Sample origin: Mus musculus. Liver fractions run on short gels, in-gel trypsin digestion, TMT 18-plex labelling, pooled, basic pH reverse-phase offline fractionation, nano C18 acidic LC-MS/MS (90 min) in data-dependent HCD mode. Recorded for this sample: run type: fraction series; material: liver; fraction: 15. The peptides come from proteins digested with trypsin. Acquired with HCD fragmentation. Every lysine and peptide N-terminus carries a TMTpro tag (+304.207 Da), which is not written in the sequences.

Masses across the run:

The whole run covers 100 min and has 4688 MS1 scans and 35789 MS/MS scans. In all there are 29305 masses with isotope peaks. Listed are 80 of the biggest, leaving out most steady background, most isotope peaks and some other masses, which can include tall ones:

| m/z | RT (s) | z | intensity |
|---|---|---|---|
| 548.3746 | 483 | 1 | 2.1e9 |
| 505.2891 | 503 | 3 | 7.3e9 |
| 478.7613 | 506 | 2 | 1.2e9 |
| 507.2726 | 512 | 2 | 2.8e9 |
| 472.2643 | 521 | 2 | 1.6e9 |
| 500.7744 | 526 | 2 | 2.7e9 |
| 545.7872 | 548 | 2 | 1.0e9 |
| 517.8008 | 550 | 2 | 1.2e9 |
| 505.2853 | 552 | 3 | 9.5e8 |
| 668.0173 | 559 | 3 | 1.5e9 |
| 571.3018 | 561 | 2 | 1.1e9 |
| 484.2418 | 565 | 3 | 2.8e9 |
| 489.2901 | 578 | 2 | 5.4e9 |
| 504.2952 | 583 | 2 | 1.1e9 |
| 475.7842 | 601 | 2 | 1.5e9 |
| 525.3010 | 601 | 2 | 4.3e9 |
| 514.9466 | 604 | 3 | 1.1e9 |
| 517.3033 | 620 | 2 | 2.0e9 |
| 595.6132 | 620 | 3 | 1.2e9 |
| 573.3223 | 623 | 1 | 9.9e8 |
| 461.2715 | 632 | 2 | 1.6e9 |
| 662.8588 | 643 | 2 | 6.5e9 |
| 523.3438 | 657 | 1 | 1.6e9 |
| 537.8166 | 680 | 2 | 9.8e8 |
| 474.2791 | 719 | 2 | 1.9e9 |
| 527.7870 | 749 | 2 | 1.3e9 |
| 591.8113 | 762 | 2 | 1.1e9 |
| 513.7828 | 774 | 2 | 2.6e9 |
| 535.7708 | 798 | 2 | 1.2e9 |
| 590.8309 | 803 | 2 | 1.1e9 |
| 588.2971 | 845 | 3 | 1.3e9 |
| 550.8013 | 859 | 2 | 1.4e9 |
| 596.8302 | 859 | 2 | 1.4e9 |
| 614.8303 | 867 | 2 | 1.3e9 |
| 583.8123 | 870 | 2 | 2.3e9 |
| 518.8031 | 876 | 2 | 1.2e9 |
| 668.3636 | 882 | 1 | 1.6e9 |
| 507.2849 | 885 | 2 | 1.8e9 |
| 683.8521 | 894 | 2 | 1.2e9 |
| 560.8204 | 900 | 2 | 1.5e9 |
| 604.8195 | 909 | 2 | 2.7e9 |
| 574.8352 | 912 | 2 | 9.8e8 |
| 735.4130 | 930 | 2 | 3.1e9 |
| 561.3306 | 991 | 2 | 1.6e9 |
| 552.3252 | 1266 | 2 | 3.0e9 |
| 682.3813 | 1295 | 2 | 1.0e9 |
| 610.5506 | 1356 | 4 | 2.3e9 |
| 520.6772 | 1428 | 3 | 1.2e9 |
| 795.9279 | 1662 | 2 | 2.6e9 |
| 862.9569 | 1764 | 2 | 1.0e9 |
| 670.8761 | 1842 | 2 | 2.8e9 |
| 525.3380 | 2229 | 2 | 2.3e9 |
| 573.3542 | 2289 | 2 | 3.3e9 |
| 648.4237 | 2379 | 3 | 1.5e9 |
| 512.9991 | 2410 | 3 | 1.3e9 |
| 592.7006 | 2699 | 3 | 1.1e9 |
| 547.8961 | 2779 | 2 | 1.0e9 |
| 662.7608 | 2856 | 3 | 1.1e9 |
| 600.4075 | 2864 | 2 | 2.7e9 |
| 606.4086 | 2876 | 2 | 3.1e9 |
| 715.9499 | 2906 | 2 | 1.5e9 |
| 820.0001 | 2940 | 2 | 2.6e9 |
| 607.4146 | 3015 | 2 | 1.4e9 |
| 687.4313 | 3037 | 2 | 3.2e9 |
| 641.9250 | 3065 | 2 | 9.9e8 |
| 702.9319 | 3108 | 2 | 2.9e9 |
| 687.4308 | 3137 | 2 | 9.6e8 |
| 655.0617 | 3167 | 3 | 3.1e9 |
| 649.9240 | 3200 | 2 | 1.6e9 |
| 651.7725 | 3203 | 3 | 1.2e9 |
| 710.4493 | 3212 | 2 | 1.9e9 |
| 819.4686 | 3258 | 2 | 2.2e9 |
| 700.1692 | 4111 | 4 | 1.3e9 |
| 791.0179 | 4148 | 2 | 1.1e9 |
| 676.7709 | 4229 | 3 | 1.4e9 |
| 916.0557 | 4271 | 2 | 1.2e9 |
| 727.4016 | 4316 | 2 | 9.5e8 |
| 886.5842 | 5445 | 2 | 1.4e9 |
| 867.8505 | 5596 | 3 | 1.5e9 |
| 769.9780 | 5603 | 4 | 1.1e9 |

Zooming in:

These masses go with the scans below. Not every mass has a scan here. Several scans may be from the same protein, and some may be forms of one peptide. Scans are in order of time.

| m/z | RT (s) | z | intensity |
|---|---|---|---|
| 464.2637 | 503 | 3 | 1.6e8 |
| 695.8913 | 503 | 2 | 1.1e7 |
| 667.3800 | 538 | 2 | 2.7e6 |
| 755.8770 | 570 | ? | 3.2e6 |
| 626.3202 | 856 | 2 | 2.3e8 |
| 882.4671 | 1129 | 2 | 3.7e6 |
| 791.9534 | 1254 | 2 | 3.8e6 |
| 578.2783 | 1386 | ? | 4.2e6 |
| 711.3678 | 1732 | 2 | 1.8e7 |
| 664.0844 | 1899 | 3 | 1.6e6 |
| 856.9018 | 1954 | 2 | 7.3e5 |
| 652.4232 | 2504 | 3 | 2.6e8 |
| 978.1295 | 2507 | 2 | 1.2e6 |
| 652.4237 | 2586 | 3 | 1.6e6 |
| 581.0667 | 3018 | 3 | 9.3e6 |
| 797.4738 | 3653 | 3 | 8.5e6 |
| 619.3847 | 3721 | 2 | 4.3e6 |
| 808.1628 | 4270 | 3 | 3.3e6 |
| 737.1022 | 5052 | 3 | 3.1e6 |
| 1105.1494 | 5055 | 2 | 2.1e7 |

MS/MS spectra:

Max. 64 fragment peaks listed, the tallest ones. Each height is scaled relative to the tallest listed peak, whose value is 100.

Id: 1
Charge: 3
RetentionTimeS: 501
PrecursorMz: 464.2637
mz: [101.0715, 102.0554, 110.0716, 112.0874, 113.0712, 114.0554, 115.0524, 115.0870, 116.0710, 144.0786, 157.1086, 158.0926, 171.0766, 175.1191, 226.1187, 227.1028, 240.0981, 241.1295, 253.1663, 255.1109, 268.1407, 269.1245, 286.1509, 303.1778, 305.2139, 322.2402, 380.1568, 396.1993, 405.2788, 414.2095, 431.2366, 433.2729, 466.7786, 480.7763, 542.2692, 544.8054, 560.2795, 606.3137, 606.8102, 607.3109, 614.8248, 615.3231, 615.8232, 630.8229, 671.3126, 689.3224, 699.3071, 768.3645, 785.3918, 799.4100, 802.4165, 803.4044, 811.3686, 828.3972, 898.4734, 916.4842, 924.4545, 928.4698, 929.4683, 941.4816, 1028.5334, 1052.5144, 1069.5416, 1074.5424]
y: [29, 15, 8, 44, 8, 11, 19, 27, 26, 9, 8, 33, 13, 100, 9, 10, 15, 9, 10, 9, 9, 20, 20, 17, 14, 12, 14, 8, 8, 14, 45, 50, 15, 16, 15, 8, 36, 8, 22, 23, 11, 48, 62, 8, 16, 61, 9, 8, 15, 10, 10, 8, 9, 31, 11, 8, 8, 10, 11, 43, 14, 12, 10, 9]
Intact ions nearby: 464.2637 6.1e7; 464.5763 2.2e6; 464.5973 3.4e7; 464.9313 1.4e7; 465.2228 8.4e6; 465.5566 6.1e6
Assignments:
ion	m/z
imm. Q	101.0715
imm. E	102.0554
imm. R-NH3	112.0874
y1-H2O	157.1086
y1-NH3	158.0926
y1	175.1191
y2-NH3	286.1509
y2	303.1778
tag ion	305.2139
a1	405.2788
y3-NH3	414.2095
y3	431.2366
b1	433.2729
b5++	480.7763
y4-H2O	542.2692
b6++	544.8054
y4	560.2795
y5-H2O	671.3126
y5	689.3224
y6-NH3	828.3972
y7-NH3	941.4816
Best hit: QLREEQQR [very high]
Protein: Plectin (Plec, Q9QXS1)

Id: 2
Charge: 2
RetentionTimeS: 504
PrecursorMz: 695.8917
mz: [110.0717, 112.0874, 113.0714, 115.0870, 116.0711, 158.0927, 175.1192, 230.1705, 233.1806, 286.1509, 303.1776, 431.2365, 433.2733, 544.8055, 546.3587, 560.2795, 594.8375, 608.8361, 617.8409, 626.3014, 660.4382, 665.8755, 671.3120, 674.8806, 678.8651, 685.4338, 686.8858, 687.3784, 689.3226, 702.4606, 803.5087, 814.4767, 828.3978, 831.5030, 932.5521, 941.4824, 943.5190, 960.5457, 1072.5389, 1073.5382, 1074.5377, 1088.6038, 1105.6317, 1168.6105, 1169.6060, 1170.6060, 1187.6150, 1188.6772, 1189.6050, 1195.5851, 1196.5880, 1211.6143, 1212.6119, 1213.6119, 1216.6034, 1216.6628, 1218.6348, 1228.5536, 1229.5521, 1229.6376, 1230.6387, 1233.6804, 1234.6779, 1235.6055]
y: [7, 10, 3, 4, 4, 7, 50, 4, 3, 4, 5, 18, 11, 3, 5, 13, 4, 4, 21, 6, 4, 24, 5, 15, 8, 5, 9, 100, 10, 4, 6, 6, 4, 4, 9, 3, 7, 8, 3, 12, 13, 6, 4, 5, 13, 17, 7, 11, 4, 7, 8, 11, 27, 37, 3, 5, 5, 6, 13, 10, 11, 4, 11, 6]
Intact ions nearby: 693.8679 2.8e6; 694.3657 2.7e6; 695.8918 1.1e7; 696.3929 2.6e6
Same neutral mass as scan 1, in a different charge state and at about the same time. The peaks in common include scan 1's b1, b6++, y1, y2, y3, y4 and y5.
Assignments:
ion	m/z
imm. R-NH3	112.0874
y1-NH3	158.0927
y1	175.1192
y2-NH3	286.1509
y2	303.1776
y3	431.2365
b1	433.2733
b6++	544.8055
b2	546.3587
y4	560.2795
b7++	608.8361
y5-H2O	671.3120
b3-NH3	685.4338
prec-H2O++	686.8858
prec-NH3++	687.3784
y5	689.3226
b3	702.4606
a4	803.5087
b4-NH3	814.4767
y6-NH3	828.3978
b4	831.5030
a5	932.5521
y7-NH3	941.4824
b5-NH3	943.5190
b5	960.5457
b6	1088.6038
b7	1216.6628
Best hit: QLREEQQR [very high]
Protein: Plectin (Plec, Q9QXS1)

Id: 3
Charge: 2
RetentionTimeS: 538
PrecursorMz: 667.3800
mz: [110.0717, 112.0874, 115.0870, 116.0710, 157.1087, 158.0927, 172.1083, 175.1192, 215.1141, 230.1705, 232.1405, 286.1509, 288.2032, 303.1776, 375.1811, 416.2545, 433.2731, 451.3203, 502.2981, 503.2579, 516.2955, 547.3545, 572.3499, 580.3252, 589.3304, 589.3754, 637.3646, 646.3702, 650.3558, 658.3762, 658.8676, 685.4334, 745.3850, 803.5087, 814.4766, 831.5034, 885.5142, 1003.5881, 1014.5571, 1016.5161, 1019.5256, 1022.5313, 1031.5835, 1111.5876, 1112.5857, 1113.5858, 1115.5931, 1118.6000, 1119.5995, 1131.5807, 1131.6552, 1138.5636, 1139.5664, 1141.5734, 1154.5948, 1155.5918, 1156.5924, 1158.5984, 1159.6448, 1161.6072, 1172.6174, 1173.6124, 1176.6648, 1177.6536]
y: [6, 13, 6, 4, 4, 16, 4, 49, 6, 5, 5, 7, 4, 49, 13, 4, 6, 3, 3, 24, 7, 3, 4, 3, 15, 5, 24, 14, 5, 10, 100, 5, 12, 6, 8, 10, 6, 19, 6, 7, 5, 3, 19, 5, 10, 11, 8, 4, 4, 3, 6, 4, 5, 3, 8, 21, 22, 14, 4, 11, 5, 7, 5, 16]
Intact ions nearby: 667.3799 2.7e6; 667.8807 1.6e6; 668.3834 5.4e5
Assignments:
ion	m/z
imm. R-NH3	112.0874
y1-H2O	157.1087
y1-NH3	158.0927
y1	175.1192
y2-NH3	215.1141
y2	232.1405
y3-NH3	286.1509
y3	303.1776
b4++	416.2545
b1	433.2731
y5	503.2579
b6++	516.2955
b2-NH3	572.3499
b8++	580.3252
b2	589.3754
prec-H2O++	658.3762
prec-NH3++	658.8676
b3-NH3	685.4334
y7	745.3850
a4	803.5087
b4-NH3	814.4766
b4	831.5034
b5-NH3	885.5142
a6	1003.5881
b6-NH3	1014.5571
b6	1031.5835
b8	1159.6448
Best hit: QRLEAEAGR [very high]
Protein: Plectin (Plec, Q9QXS1)

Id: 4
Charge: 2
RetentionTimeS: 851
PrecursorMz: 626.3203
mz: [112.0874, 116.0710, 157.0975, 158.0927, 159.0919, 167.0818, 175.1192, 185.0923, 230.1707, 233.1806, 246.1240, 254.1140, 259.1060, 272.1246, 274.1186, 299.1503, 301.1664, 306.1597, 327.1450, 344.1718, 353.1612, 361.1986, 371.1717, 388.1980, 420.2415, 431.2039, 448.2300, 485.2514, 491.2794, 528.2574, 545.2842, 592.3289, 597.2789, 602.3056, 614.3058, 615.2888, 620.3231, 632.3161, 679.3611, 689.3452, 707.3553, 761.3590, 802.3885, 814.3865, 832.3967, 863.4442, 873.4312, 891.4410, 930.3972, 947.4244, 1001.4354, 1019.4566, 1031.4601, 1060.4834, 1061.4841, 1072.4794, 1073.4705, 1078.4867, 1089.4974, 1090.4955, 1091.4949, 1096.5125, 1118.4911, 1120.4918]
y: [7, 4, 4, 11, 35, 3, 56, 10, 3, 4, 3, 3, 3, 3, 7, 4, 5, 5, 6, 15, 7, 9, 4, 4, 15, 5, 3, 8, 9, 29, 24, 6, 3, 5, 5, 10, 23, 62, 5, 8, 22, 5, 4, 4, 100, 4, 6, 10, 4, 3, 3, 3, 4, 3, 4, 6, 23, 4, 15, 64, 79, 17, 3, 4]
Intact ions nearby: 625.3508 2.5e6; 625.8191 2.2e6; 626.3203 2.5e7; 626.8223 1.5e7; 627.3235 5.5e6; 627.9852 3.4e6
Assignments:
ion	m/z
imm. R-NH3	112.0874
int(SP-CO)	157.0975
y1-NH3	158.0927
imm. W	159.0919
int(SP-H2O)	167.0818
y1	175.1192
int(SP)	185.0923
int(SW-CO)	246.1240
int(SPS-H2O)	254.1140
int(SPS)	272.1246
int(SW)	274.1186
y2-NH3	344.1718
int(PSW-H2O)	353.1612
y2	361.1986
int(PSW)	371.1717
b1	420.2415
y3-NH3	431.2039
y3	448.2300
b2	491.2794
y4-NH3	528.2574
y4	545.2842
a3	592.3289
b3-H2O	602.3056
y5-H2O	614.3058
y5-NH3	615.2888
b3	620.3231
y5	632.3161
a4	679.3611
b4-H2O	689.3452
b4	707.3553
y6	761.3590
y7-H2O	814.3865
y7	832.3967
a6	863.4442
b6-H2O	873.4312
b6	891.4410
Best hit: DAESPSWR [very high]
Protein: Unconventional myosin-Ic (Myo1c, Q9WTI7)

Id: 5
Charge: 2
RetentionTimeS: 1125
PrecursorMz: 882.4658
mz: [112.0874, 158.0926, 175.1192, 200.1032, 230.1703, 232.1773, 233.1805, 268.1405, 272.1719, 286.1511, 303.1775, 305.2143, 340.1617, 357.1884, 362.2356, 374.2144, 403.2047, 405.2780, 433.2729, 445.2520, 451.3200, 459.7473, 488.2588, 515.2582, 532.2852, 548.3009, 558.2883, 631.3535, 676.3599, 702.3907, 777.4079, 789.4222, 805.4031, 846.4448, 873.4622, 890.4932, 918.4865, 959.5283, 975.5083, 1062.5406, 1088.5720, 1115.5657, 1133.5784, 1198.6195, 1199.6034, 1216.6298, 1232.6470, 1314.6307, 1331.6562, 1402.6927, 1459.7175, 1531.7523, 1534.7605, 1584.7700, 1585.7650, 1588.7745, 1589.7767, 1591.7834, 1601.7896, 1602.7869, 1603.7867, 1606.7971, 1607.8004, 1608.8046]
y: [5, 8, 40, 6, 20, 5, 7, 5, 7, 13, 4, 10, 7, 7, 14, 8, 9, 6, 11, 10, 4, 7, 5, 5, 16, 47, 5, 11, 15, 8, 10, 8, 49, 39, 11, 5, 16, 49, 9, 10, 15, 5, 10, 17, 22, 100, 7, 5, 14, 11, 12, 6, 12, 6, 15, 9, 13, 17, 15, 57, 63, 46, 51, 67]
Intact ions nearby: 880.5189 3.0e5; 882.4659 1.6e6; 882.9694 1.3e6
Assignments:
ion	m/z
imm. R-NH3	112.0874
y1-NH3	158.0926
y1	175.1192
int(AQ)	200.1032
y2-NH3	286.1511
y2	303.1775
tag ion	305.2143
y3-NH3	357.1884
b1	362.2356
y3	374.2144
a2	405.2780
b2	433.2729
y4	445.2520
y5-NH3	515.2582
y5	532.2852
b3	548.3009
y6	631.3535
b4	676.3599
y7	702.3907
a5	777.4079
y8	789.4222
b5	805.4031
y9	846.4448
prec-H2O++	873.4622
a6	890.4932
b6	918.4865
y10	959.5283
b7	975.5083
b8	1062.5406
y11	1088.5720
b9-H2O	1115.5657
b9	1133.5784
y12-H2O	1198.6195
y12-NH3	1199.6034
y12	1216.6298
b10	1232.6470
y13-NH3	1314.6307
y13	1331.6562
y14	1402.6927
Best hit: GADQEIGSAVSAAQR [very high]
Protein: Translation initiation factor eIF2B subunit delta (Eif2b4, Q61749)

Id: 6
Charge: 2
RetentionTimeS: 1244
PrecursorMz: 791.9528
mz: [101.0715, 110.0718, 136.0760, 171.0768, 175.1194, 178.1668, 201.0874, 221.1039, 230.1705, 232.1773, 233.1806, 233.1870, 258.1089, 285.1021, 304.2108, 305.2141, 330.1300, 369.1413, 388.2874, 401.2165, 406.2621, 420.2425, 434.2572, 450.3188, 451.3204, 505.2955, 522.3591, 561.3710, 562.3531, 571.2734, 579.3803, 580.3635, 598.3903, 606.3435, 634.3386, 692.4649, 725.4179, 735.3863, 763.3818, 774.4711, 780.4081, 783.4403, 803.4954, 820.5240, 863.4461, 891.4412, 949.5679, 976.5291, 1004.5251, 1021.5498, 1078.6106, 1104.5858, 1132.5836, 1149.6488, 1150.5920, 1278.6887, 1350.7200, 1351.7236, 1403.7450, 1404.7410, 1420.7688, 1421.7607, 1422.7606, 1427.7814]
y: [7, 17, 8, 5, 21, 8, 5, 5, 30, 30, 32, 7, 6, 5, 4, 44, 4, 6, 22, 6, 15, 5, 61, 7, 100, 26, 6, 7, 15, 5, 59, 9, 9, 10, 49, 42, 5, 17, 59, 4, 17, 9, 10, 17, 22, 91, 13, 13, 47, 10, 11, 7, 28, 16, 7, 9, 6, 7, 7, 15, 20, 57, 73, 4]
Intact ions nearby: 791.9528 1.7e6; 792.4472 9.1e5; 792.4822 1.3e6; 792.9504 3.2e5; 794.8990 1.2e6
Assignments:
ion	m/z
imm. Q	101.0715
int(AE)	201.0874
int(EQ)	258.1089
tag ion	305.2141
int(AEE)	330.1300
a1	406.2621
b1	434.2572
y1	451.3204
b2	505.2955
y2-H2O	561.3710
y2-NH3	562.3531
y2	579.3803
a3	606.3435
b3	634.3386
y3	692.4649
a4	735.3863
b4	763.3818
prec-NH3++	783.4403
y4-NH3	803.4954
y4	820.5240
a5	863.4461
b5	891.4412
y5	949.5679
a6	976.5291
b6	1004.5251
y6	1078.6106
a7	1104.5858
b7	1132.5836
y7	1149.6488
Best hit: EAEEQLQK [very high]
Protein: Plectin (Plec, Q9QXS1)

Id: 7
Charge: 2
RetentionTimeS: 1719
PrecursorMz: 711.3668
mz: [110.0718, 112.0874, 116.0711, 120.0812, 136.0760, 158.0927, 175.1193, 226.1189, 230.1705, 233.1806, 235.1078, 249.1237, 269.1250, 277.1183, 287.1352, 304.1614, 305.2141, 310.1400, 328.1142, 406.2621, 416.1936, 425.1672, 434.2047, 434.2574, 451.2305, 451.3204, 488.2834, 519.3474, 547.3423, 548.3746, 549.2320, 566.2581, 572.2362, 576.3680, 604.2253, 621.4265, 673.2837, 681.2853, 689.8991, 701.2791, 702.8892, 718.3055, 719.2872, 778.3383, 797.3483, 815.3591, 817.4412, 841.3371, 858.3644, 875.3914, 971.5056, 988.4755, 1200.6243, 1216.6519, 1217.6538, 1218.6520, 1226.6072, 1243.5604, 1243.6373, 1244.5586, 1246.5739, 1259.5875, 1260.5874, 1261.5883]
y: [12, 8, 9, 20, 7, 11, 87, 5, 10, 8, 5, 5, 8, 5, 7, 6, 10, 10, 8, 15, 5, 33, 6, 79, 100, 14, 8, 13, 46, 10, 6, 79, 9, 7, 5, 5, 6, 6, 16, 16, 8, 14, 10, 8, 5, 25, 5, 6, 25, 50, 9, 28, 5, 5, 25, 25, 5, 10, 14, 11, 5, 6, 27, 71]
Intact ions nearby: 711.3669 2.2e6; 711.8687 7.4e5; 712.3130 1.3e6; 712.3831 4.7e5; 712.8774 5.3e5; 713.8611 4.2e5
Assignments:
ion	m/z
imm. R-NH3	112.0874
imm. F	120.0812
y1-NH3	158.0927
y1	175.1193
int(FE-CO)	249.1237
int(FE)	277.1183
y2-NH3	287.1352
y2	304.1614
tag ion	305.2141
int(PPD)	310.1400
int(PDD)	328.1142
a1	406.2621
int(PPDD)	425.1672
y3-NH3	434.2047
b1	434.2574
y3	451.2305
a2	519.3474
b2	547.3423
y4-NH3	549.2320
y4	566.2581
int(PPDDF)	572.2362
int(PDDFE)	604.2253
y5	681.2853
int(PPDDFE)	701.2791
y6	778.3383
y7-NH3	858.3644
y7	875.3914
b6	971.5056
y8	988.4755
Best hit: EIPPDDFER [very high]
Protein: Phospholipid-transporting ATPase 11C (Atp11c, Q9QZW0)

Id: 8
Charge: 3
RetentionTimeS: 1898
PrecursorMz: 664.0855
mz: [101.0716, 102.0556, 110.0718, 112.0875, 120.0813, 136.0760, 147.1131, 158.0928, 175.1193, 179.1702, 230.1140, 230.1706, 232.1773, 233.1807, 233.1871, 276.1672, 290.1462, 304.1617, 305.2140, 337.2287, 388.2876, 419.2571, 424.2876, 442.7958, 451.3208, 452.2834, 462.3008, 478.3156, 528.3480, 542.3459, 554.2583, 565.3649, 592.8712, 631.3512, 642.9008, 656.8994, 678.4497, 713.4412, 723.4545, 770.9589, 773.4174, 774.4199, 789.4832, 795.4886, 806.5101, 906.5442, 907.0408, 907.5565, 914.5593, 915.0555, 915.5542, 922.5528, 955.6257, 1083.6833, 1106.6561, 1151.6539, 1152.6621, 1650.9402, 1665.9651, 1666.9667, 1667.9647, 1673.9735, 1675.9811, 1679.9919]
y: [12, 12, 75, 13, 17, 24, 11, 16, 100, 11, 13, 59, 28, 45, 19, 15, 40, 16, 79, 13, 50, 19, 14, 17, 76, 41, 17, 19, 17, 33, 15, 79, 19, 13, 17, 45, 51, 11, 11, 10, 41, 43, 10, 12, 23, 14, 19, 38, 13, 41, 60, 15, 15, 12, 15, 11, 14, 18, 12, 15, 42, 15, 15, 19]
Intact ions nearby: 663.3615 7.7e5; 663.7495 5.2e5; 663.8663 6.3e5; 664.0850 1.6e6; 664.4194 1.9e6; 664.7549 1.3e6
Assignments:
ion	m/z
imm. Q	101.0716
imm. F	120.0813
tag ion	305.2140
a1	424.2876
b2++	442.7958
y1	451.3208
b1	452.2834
b3++	478.3156
b4++	542.3459
y2	565.3649
b5++	592.8712
b6++	656.8994
y3	678.4497
b7++	713.4412
y4-NH3	789.4832
y4	806.5101
y5	907.5565
b3	955.6257
b4	1083.6833
y7	1106.6561
Best hit: FKAQTQLNK [very high]
Protein: DNA topoisomerase 2-beta (Top2b, Q64511)

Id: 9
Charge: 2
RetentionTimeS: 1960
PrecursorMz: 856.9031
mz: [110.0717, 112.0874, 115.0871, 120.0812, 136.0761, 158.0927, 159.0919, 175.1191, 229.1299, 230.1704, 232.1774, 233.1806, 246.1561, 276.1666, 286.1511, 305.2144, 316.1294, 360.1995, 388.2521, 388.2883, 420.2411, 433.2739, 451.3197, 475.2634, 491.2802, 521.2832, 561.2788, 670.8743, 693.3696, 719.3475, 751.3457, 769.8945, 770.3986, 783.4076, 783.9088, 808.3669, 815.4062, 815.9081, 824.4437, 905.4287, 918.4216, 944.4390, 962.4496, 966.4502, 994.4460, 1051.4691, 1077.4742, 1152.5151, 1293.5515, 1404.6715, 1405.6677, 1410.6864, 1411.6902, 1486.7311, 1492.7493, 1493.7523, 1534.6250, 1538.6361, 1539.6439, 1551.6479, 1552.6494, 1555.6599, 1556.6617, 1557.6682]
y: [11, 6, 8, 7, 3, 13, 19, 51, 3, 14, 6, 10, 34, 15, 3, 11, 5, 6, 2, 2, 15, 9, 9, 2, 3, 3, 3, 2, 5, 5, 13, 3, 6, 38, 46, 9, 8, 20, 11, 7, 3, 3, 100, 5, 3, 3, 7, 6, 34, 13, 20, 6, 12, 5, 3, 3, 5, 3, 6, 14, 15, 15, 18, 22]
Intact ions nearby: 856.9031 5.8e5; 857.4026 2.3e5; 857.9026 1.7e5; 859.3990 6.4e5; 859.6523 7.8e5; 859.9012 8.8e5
Assignments:
ion	m/z
imm. R-NH3	112.0874
y1-NH3	158.0927
imm. W	159.0919
y1	175.1191
y2-NH3	229.1299
y2	246.1561
tag ion	305.2144
int(WE)	316.1294
b1	420.2411
y4	561.2788
y6	719.3475
b4	751.3457
b5	808.3669
y7	905.4287
y8-H2O	944.4390
y8	962.4496
a6	966.4502
b6	994.4460
b7	1051.4691
y9	1077.4742
b8	1152.5151
y11	1293.5515
Best hit: DSEDGWGTWEAR [high]
Protein: Mitogen-activated protein kinase kinase kinase 4 (Map3k4, O08648)

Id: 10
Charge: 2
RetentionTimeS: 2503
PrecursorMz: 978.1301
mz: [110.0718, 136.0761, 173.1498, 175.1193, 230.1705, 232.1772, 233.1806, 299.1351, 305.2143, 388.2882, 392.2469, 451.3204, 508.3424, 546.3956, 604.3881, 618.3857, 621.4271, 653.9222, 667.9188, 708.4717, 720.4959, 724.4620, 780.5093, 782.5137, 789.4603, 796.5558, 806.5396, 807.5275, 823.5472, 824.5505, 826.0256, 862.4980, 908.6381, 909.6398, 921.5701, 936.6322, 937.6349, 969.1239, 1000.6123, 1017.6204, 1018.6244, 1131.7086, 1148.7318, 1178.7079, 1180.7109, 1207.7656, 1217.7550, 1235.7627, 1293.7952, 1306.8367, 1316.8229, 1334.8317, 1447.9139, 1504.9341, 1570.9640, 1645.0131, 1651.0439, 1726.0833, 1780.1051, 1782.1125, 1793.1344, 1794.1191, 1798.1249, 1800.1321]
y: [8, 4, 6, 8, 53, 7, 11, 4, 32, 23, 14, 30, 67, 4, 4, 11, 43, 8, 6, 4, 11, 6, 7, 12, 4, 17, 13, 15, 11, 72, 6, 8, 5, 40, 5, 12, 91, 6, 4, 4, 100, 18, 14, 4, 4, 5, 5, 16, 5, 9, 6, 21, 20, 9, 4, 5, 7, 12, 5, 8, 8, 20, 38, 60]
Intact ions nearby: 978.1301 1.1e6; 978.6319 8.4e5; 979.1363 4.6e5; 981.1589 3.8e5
Assignments:
ion	m/z
int(PNS)	299.1351
tag ion	305.2143
b1	392.2469
y1	451.3204
y2	508.3424
int(KL)	546.3956
b6++	618.3857
y3	621.4271
b7++	667.9188
y4	720.4959
b8++	724.4620
y9++	782.5137
a2	796.5558
b2-H2O	806.5396
y5	807.5275
b2	824.5505
a3	909.6398
y6	921.5701
b3	937.6349
prec-H2O++	969.1239
y7-H2O	1000.6123
y7	1018.6244
y8	1131.7086
b5	1148.7318
a6	1207.7656
b6-H2O	1217.7550
b6	1235.7627
a7	1306.8367
b7-H2O	1316.8229
b7	1334.8317
b8	1447.9139
b9	1504.9341
Best hit: SKLPNSVLGK [very high]
Protein: EH domain-containing protein 3 (Ehd3, Q9QXY6) (or a close relative)

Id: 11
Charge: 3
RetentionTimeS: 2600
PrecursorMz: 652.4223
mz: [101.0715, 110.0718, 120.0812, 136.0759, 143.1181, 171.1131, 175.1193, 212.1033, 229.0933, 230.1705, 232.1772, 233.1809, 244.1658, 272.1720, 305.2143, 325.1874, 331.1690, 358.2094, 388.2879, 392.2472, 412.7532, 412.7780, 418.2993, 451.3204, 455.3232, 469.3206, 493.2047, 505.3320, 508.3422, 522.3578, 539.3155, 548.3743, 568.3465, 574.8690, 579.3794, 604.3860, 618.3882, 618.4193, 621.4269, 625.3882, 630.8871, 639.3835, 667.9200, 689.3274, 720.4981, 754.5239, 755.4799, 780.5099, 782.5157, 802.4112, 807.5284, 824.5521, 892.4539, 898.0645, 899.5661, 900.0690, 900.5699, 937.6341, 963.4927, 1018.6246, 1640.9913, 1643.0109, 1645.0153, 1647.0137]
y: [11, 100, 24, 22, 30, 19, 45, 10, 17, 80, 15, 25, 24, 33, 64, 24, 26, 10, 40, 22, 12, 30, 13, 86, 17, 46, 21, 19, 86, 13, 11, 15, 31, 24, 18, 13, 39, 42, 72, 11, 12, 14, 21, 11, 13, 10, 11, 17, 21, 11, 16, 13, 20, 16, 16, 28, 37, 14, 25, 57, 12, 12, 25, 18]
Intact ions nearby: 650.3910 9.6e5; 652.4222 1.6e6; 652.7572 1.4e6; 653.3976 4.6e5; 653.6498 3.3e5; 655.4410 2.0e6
The same neutral mass as scan 10, in a different charge state, but 2 min later. Shared peaks include scan 10's b7++, y1, y2, y3, y4, y5, y7 and y9++.
Assignments:
ion	m/z
tag ion	305.2143
int(LPN)	325.1874
b1	392.2472
b2++	412.7780
y1	451.3204
b3++	469.3206
y2	508.3422
b5++	574.8690
b6++	618.3882
y3	621.4269
b7++	667.9200
y4	720.4981
y9++	782.5157
y5	807.5284
b2	824.5521
b3	937.6341
y7	1018.6246
Best hit: SKLPNSVLGK [very high]
Protein: EH domain-containing protein 3 (Ehd3, Q9QXY6) (or a close relative)

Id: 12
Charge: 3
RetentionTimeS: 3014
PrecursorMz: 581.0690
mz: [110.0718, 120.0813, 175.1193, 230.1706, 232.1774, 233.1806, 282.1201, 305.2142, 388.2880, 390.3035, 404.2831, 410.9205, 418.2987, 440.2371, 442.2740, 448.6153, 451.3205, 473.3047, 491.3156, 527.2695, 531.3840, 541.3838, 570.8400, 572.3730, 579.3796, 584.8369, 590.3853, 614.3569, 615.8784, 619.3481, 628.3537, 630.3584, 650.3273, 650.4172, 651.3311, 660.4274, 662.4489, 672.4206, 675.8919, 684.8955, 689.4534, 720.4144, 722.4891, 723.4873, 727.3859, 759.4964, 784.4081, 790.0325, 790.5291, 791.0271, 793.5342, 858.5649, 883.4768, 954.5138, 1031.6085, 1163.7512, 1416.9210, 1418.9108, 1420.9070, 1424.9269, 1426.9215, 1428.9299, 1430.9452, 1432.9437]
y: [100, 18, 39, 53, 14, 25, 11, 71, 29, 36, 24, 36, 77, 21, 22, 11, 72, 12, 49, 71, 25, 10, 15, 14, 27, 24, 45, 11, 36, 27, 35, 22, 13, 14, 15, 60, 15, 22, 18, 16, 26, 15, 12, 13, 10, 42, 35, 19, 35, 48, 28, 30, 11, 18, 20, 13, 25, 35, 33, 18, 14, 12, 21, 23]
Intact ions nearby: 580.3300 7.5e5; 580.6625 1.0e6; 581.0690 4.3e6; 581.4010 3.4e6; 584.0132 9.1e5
Assignments:
ion	m/z
tag ion	305.2142
a1	390.3035
b1	418.2987
y1	451.3205
b2	531.3840
y4++	541.3838
b3	660.4274
y6++	662.4489
b4	759.4964
b5	858.5649
Best hit: LIEVVKK [high]
Protein: DNA topoisomerase 2-beta (Top2b, Q64511)

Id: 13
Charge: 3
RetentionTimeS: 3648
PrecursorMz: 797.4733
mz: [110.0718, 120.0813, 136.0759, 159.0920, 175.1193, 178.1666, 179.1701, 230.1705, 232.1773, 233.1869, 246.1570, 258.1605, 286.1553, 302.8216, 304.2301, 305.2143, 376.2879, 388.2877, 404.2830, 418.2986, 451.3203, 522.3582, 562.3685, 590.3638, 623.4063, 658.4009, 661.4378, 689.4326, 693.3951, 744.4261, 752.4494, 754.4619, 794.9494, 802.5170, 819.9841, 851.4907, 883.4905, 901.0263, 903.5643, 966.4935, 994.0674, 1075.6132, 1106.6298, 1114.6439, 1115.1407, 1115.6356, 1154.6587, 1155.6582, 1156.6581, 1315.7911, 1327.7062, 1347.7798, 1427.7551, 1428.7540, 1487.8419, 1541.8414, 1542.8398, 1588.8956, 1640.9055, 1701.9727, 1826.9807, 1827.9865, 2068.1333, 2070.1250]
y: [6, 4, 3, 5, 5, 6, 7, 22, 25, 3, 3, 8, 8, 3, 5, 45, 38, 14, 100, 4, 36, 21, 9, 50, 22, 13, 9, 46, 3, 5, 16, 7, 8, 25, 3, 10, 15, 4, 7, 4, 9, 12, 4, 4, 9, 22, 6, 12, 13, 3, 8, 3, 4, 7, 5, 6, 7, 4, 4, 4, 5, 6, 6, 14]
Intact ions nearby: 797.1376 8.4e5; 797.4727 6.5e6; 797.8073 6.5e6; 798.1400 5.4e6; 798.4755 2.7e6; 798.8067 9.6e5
Assignments:
ion	m/z
imm. W	159.0920
int(WV-CO)	258.1605
int(WV)	286.1553
tag ion	305.2143
a1	376.2879
b1	404.2830
y1	451.3203
y2	522.3582
a2	562.3685
b2	590.3638
y3	623.4063
y6++	658.4009
a3	661.4378
b3	689.4326
int(KME)	693.3951
y8++	744.4261
y4	752.4494
b8++	754.4619
y9++	794.9494
b4	802.5170
b9++	819.9841
y10++	851.4907
y5	883.4905
y11++	901.0263
b5	903.5643
y12++	994.0674
b7	1075.6132
y6	1315.7911
y8	1487.8419
y9	1588.8956
y10	1701.9727
Best hit: VWVLTGDKMETAK [very high]
Protein: Phospholipid-transporting ATPase 11C (Atp11c, Q9QZW0)

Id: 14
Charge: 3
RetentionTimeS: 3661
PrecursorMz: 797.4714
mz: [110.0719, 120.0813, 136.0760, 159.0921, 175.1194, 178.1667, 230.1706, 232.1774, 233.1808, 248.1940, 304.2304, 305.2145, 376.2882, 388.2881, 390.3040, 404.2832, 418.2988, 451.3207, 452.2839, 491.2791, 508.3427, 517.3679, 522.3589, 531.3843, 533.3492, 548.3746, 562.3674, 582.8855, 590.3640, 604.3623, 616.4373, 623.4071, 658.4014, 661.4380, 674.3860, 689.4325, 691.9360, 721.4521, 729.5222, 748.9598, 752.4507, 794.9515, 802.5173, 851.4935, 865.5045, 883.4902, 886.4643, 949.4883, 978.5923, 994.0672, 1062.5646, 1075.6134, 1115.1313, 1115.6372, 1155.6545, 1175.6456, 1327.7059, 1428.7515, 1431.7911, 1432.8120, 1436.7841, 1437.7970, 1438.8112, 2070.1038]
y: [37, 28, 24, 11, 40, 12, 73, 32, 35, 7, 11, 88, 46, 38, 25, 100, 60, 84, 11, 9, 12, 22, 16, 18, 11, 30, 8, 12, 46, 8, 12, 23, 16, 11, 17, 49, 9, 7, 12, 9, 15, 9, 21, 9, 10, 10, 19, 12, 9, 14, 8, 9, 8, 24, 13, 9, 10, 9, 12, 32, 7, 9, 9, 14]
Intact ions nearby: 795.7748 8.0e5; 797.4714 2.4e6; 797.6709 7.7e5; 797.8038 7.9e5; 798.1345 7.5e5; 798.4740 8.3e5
Same precursor as scan 13 and at about the same time. Recurring here: scan 13's y2, y3, y4, y5, y6++, y9++, y10++ and y12++.
Assignments:
ion	m/z
imm. W	159.0921
tag ion	305.2145
a1	376.2882
b1	404.2832
y1	451.3207
y2	522.3589
a2	562.3674
b2	590.3640
y3	623.4071
y6++	658.4014
a3	661.4380
b3	689.4325
y4	752.4507
y9++	794.9515
b4	802.5173
y10++	851.4935
y5	883.4902
y12++	994.0672
b7	1075.6134
Best hit: VWVLTGDKMETAK [very high]
Protein: Phospholipid-transporting ATPase 11C (Atp11c, Q9QZW0)

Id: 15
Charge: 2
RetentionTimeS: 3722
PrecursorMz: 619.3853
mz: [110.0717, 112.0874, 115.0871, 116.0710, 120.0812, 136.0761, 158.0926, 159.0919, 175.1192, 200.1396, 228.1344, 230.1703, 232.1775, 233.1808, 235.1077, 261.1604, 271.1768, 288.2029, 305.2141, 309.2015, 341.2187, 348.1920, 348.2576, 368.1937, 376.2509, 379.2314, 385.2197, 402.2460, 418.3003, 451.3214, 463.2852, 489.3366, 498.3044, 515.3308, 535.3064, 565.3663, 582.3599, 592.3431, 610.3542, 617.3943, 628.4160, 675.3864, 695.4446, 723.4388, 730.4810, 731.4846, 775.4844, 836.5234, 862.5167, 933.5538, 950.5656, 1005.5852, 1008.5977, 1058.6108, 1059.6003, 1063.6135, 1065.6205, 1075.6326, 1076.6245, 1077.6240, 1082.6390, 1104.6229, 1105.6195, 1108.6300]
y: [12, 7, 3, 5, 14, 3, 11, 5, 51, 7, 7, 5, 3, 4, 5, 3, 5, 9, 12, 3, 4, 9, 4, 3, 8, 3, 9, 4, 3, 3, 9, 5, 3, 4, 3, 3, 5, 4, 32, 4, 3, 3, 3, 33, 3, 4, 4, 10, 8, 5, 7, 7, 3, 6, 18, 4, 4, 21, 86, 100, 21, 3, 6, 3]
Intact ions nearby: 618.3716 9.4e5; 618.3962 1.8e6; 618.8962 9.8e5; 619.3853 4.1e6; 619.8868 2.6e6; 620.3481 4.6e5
Assignments:
ion	m/z
imm. R-NH3	112.0874
imm. F	120.0812
y1-NH3	158.0926
y1	175.1192
y2-NH3	271.1768
y2	288.2029
tag ion	305.2141
int(LLN)	341.2187
int(SFL)	348.1920
a1	348.2576
b1	376.2509
y3-NH3	385.2197
y3	402.2460
b2	463.2852
y4-NH3	498.3044
y4	515.3308
a3	582.3599
b3-H2O	592.3431
b3	610.3542
y5	628.4160
a4	695.4446
b4	723.4388
y6	775.4844
b5	836.5234
y7	862.5167
b6	950.5656
Best hit: ASFLLNLR [very high]
Protein: Unconventional myosin-Ic (Myo1c, Q9WTI7)

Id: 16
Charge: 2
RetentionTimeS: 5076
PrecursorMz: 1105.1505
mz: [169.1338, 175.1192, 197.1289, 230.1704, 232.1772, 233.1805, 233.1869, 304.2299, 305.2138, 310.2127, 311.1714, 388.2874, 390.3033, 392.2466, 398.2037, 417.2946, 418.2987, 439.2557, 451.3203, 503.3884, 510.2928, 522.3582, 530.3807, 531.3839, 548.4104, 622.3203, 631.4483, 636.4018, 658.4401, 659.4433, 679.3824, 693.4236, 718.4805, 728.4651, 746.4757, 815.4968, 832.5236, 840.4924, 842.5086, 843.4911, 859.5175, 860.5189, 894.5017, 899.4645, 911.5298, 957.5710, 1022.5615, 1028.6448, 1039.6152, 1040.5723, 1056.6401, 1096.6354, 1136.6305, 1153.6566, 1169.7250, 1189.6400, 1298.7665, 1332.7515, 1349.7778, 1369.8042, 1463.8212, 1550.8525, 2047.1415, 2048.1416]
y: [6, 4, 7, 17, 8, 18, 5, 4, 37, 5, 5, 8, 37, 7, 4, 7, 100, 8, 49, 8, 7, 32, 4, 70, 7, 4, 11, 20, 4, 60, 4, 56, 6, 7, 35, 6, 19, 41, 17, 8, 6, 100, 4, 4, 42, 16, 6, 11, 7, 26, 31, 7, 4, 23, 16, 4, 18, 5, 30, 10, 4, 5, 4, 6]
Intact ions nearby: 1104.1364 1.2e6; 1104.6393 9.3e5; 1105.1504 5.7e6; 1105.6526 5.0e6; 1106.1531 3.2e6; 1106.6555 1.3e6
Assignments:
ion	m/z
int(PV-CO)	169.1338
int(PV)	197.1289
tag ion	305.2138
int(PVL)	310.2127
int(NPV)	311.1714
a1	390.3033
int(SNPV)	398.2037
b1	418.2987
int(PVLE)	439.2557
y1	451.3203
a2	503.3884
int(PVLEA)	510.2928
y2	522.3582
b2	531.3839
a3	631.4483
y3	636.4018
b3	659.4433
y4	693.4236
a4	718.4805
b4-H2O	728.4651
b4	746.4757
a5	832.5236
y5	840.4924
b5-H2O	842.5086
b5-NH3	843.4911
b5	860.5189
y6-NH3	894.5017
y6	911.5298
b6	957.5710
y7-H2O	1022.5615
a7	1028.6448
b7-NH3	1039.6152
y7	1040.5723
b7	1056.6401
prec-NH3++	1096.6354
y8-NH3	1136.6305
y8	1153.6566
b8	1169.7250
b9	1298.7665
y10-NH3	1332.7515
y10	1349.7778
b10	1369.8042
y11	1463.8212
y12	1550.8525
Best hit: LLQSNPVLEAFGNAK [very high]
Protein: Unconventional myosin-Ic (Myo1c, Q9WTI7) (or a close relative)

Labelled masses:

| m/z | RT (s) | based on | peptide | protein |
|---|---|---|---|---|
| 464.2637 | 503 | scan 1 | QLREEQQR | Plec |
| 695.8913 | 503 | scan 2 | QLREEQQR | Plec |
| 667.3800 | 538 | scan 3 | QRLEAEAGR | Plec |
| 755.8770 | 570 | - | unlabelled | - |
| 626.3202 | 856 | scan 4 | DAESPSWR | Myo1c |
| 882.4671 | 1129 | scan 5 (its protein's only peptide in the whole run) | GADQEIGSAVSAAQR | Eif2b4 (rests on one peptide) |
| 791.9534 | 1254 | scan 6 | EAEEQLQK | Plec |
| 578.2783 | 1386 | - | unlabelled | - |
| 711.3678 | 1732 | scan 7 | EIPPDDFER | Atp11c |
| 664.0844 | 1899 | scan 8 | FKAQTQLNK | Top2b |
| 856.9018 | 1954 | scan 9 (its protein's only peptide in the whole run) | DSEDGWGTWEAR | Map3k4 (rests on one peptide) |
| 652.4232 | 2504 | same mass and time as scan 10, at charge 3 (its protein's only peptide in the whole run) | SKLPNSVLGK | Ehd3 (or a close relative) (rests on one peptide) |
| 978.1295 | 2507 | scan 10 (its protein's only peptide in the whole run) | SKLPNSVLGK | Ehd3 (or a close relative) (rests on one peptide) |
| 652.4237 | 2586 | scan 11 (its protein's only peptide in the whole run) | SKLPNSVLGK | Ehd3 (or a close relative) (rests on one peptide) |
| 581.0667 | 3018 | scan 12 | LIEVVKK | Top2b |
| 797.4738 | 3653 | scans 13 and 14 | VWVLTGDKMETAK | Atp11c |
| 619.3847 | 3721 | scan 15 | ASFLLNLR | Myo1c |
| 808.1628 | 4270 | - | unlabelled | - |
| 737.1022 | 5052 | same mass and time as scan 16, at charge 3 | LLQSNPVLEAFGNAK | Myo1c (or a close relative) |
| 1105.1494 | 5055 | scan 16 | LLQSNPVLEAFGNAK | Myo1c (or a close relative) |

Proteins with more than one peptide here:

- Scans 1, 2, 3 and 6: 3 peptides of Plectin (Plec, Q9QXS1). These scans cover residues 878-885, 1932-1940 and 2674-2681 of its 4691 residues.
- Scans 4, 15 and 16: 3 peptides of Unconventional myosin-Ic (Myo1c, Q9WTI7). These scans cover residues 174-188, 405-412 and 814-821 of its 1063 residues. 1 of the peptides could also come from a close relative.
- Scans 7, 13 and 14: 2 peptides of Phospholipid-transporting ATPase 11C (Atp11c, Q9QZW0). These scans cover residues 602-610 and 670-682 of its 1129 residues.
- Scans 8 and 12: 2 peptides of DNA topoisomerase 2-beta (Top2b, Q64511). These scans cover residues 346-352 and 426-434 of its 1612 residues.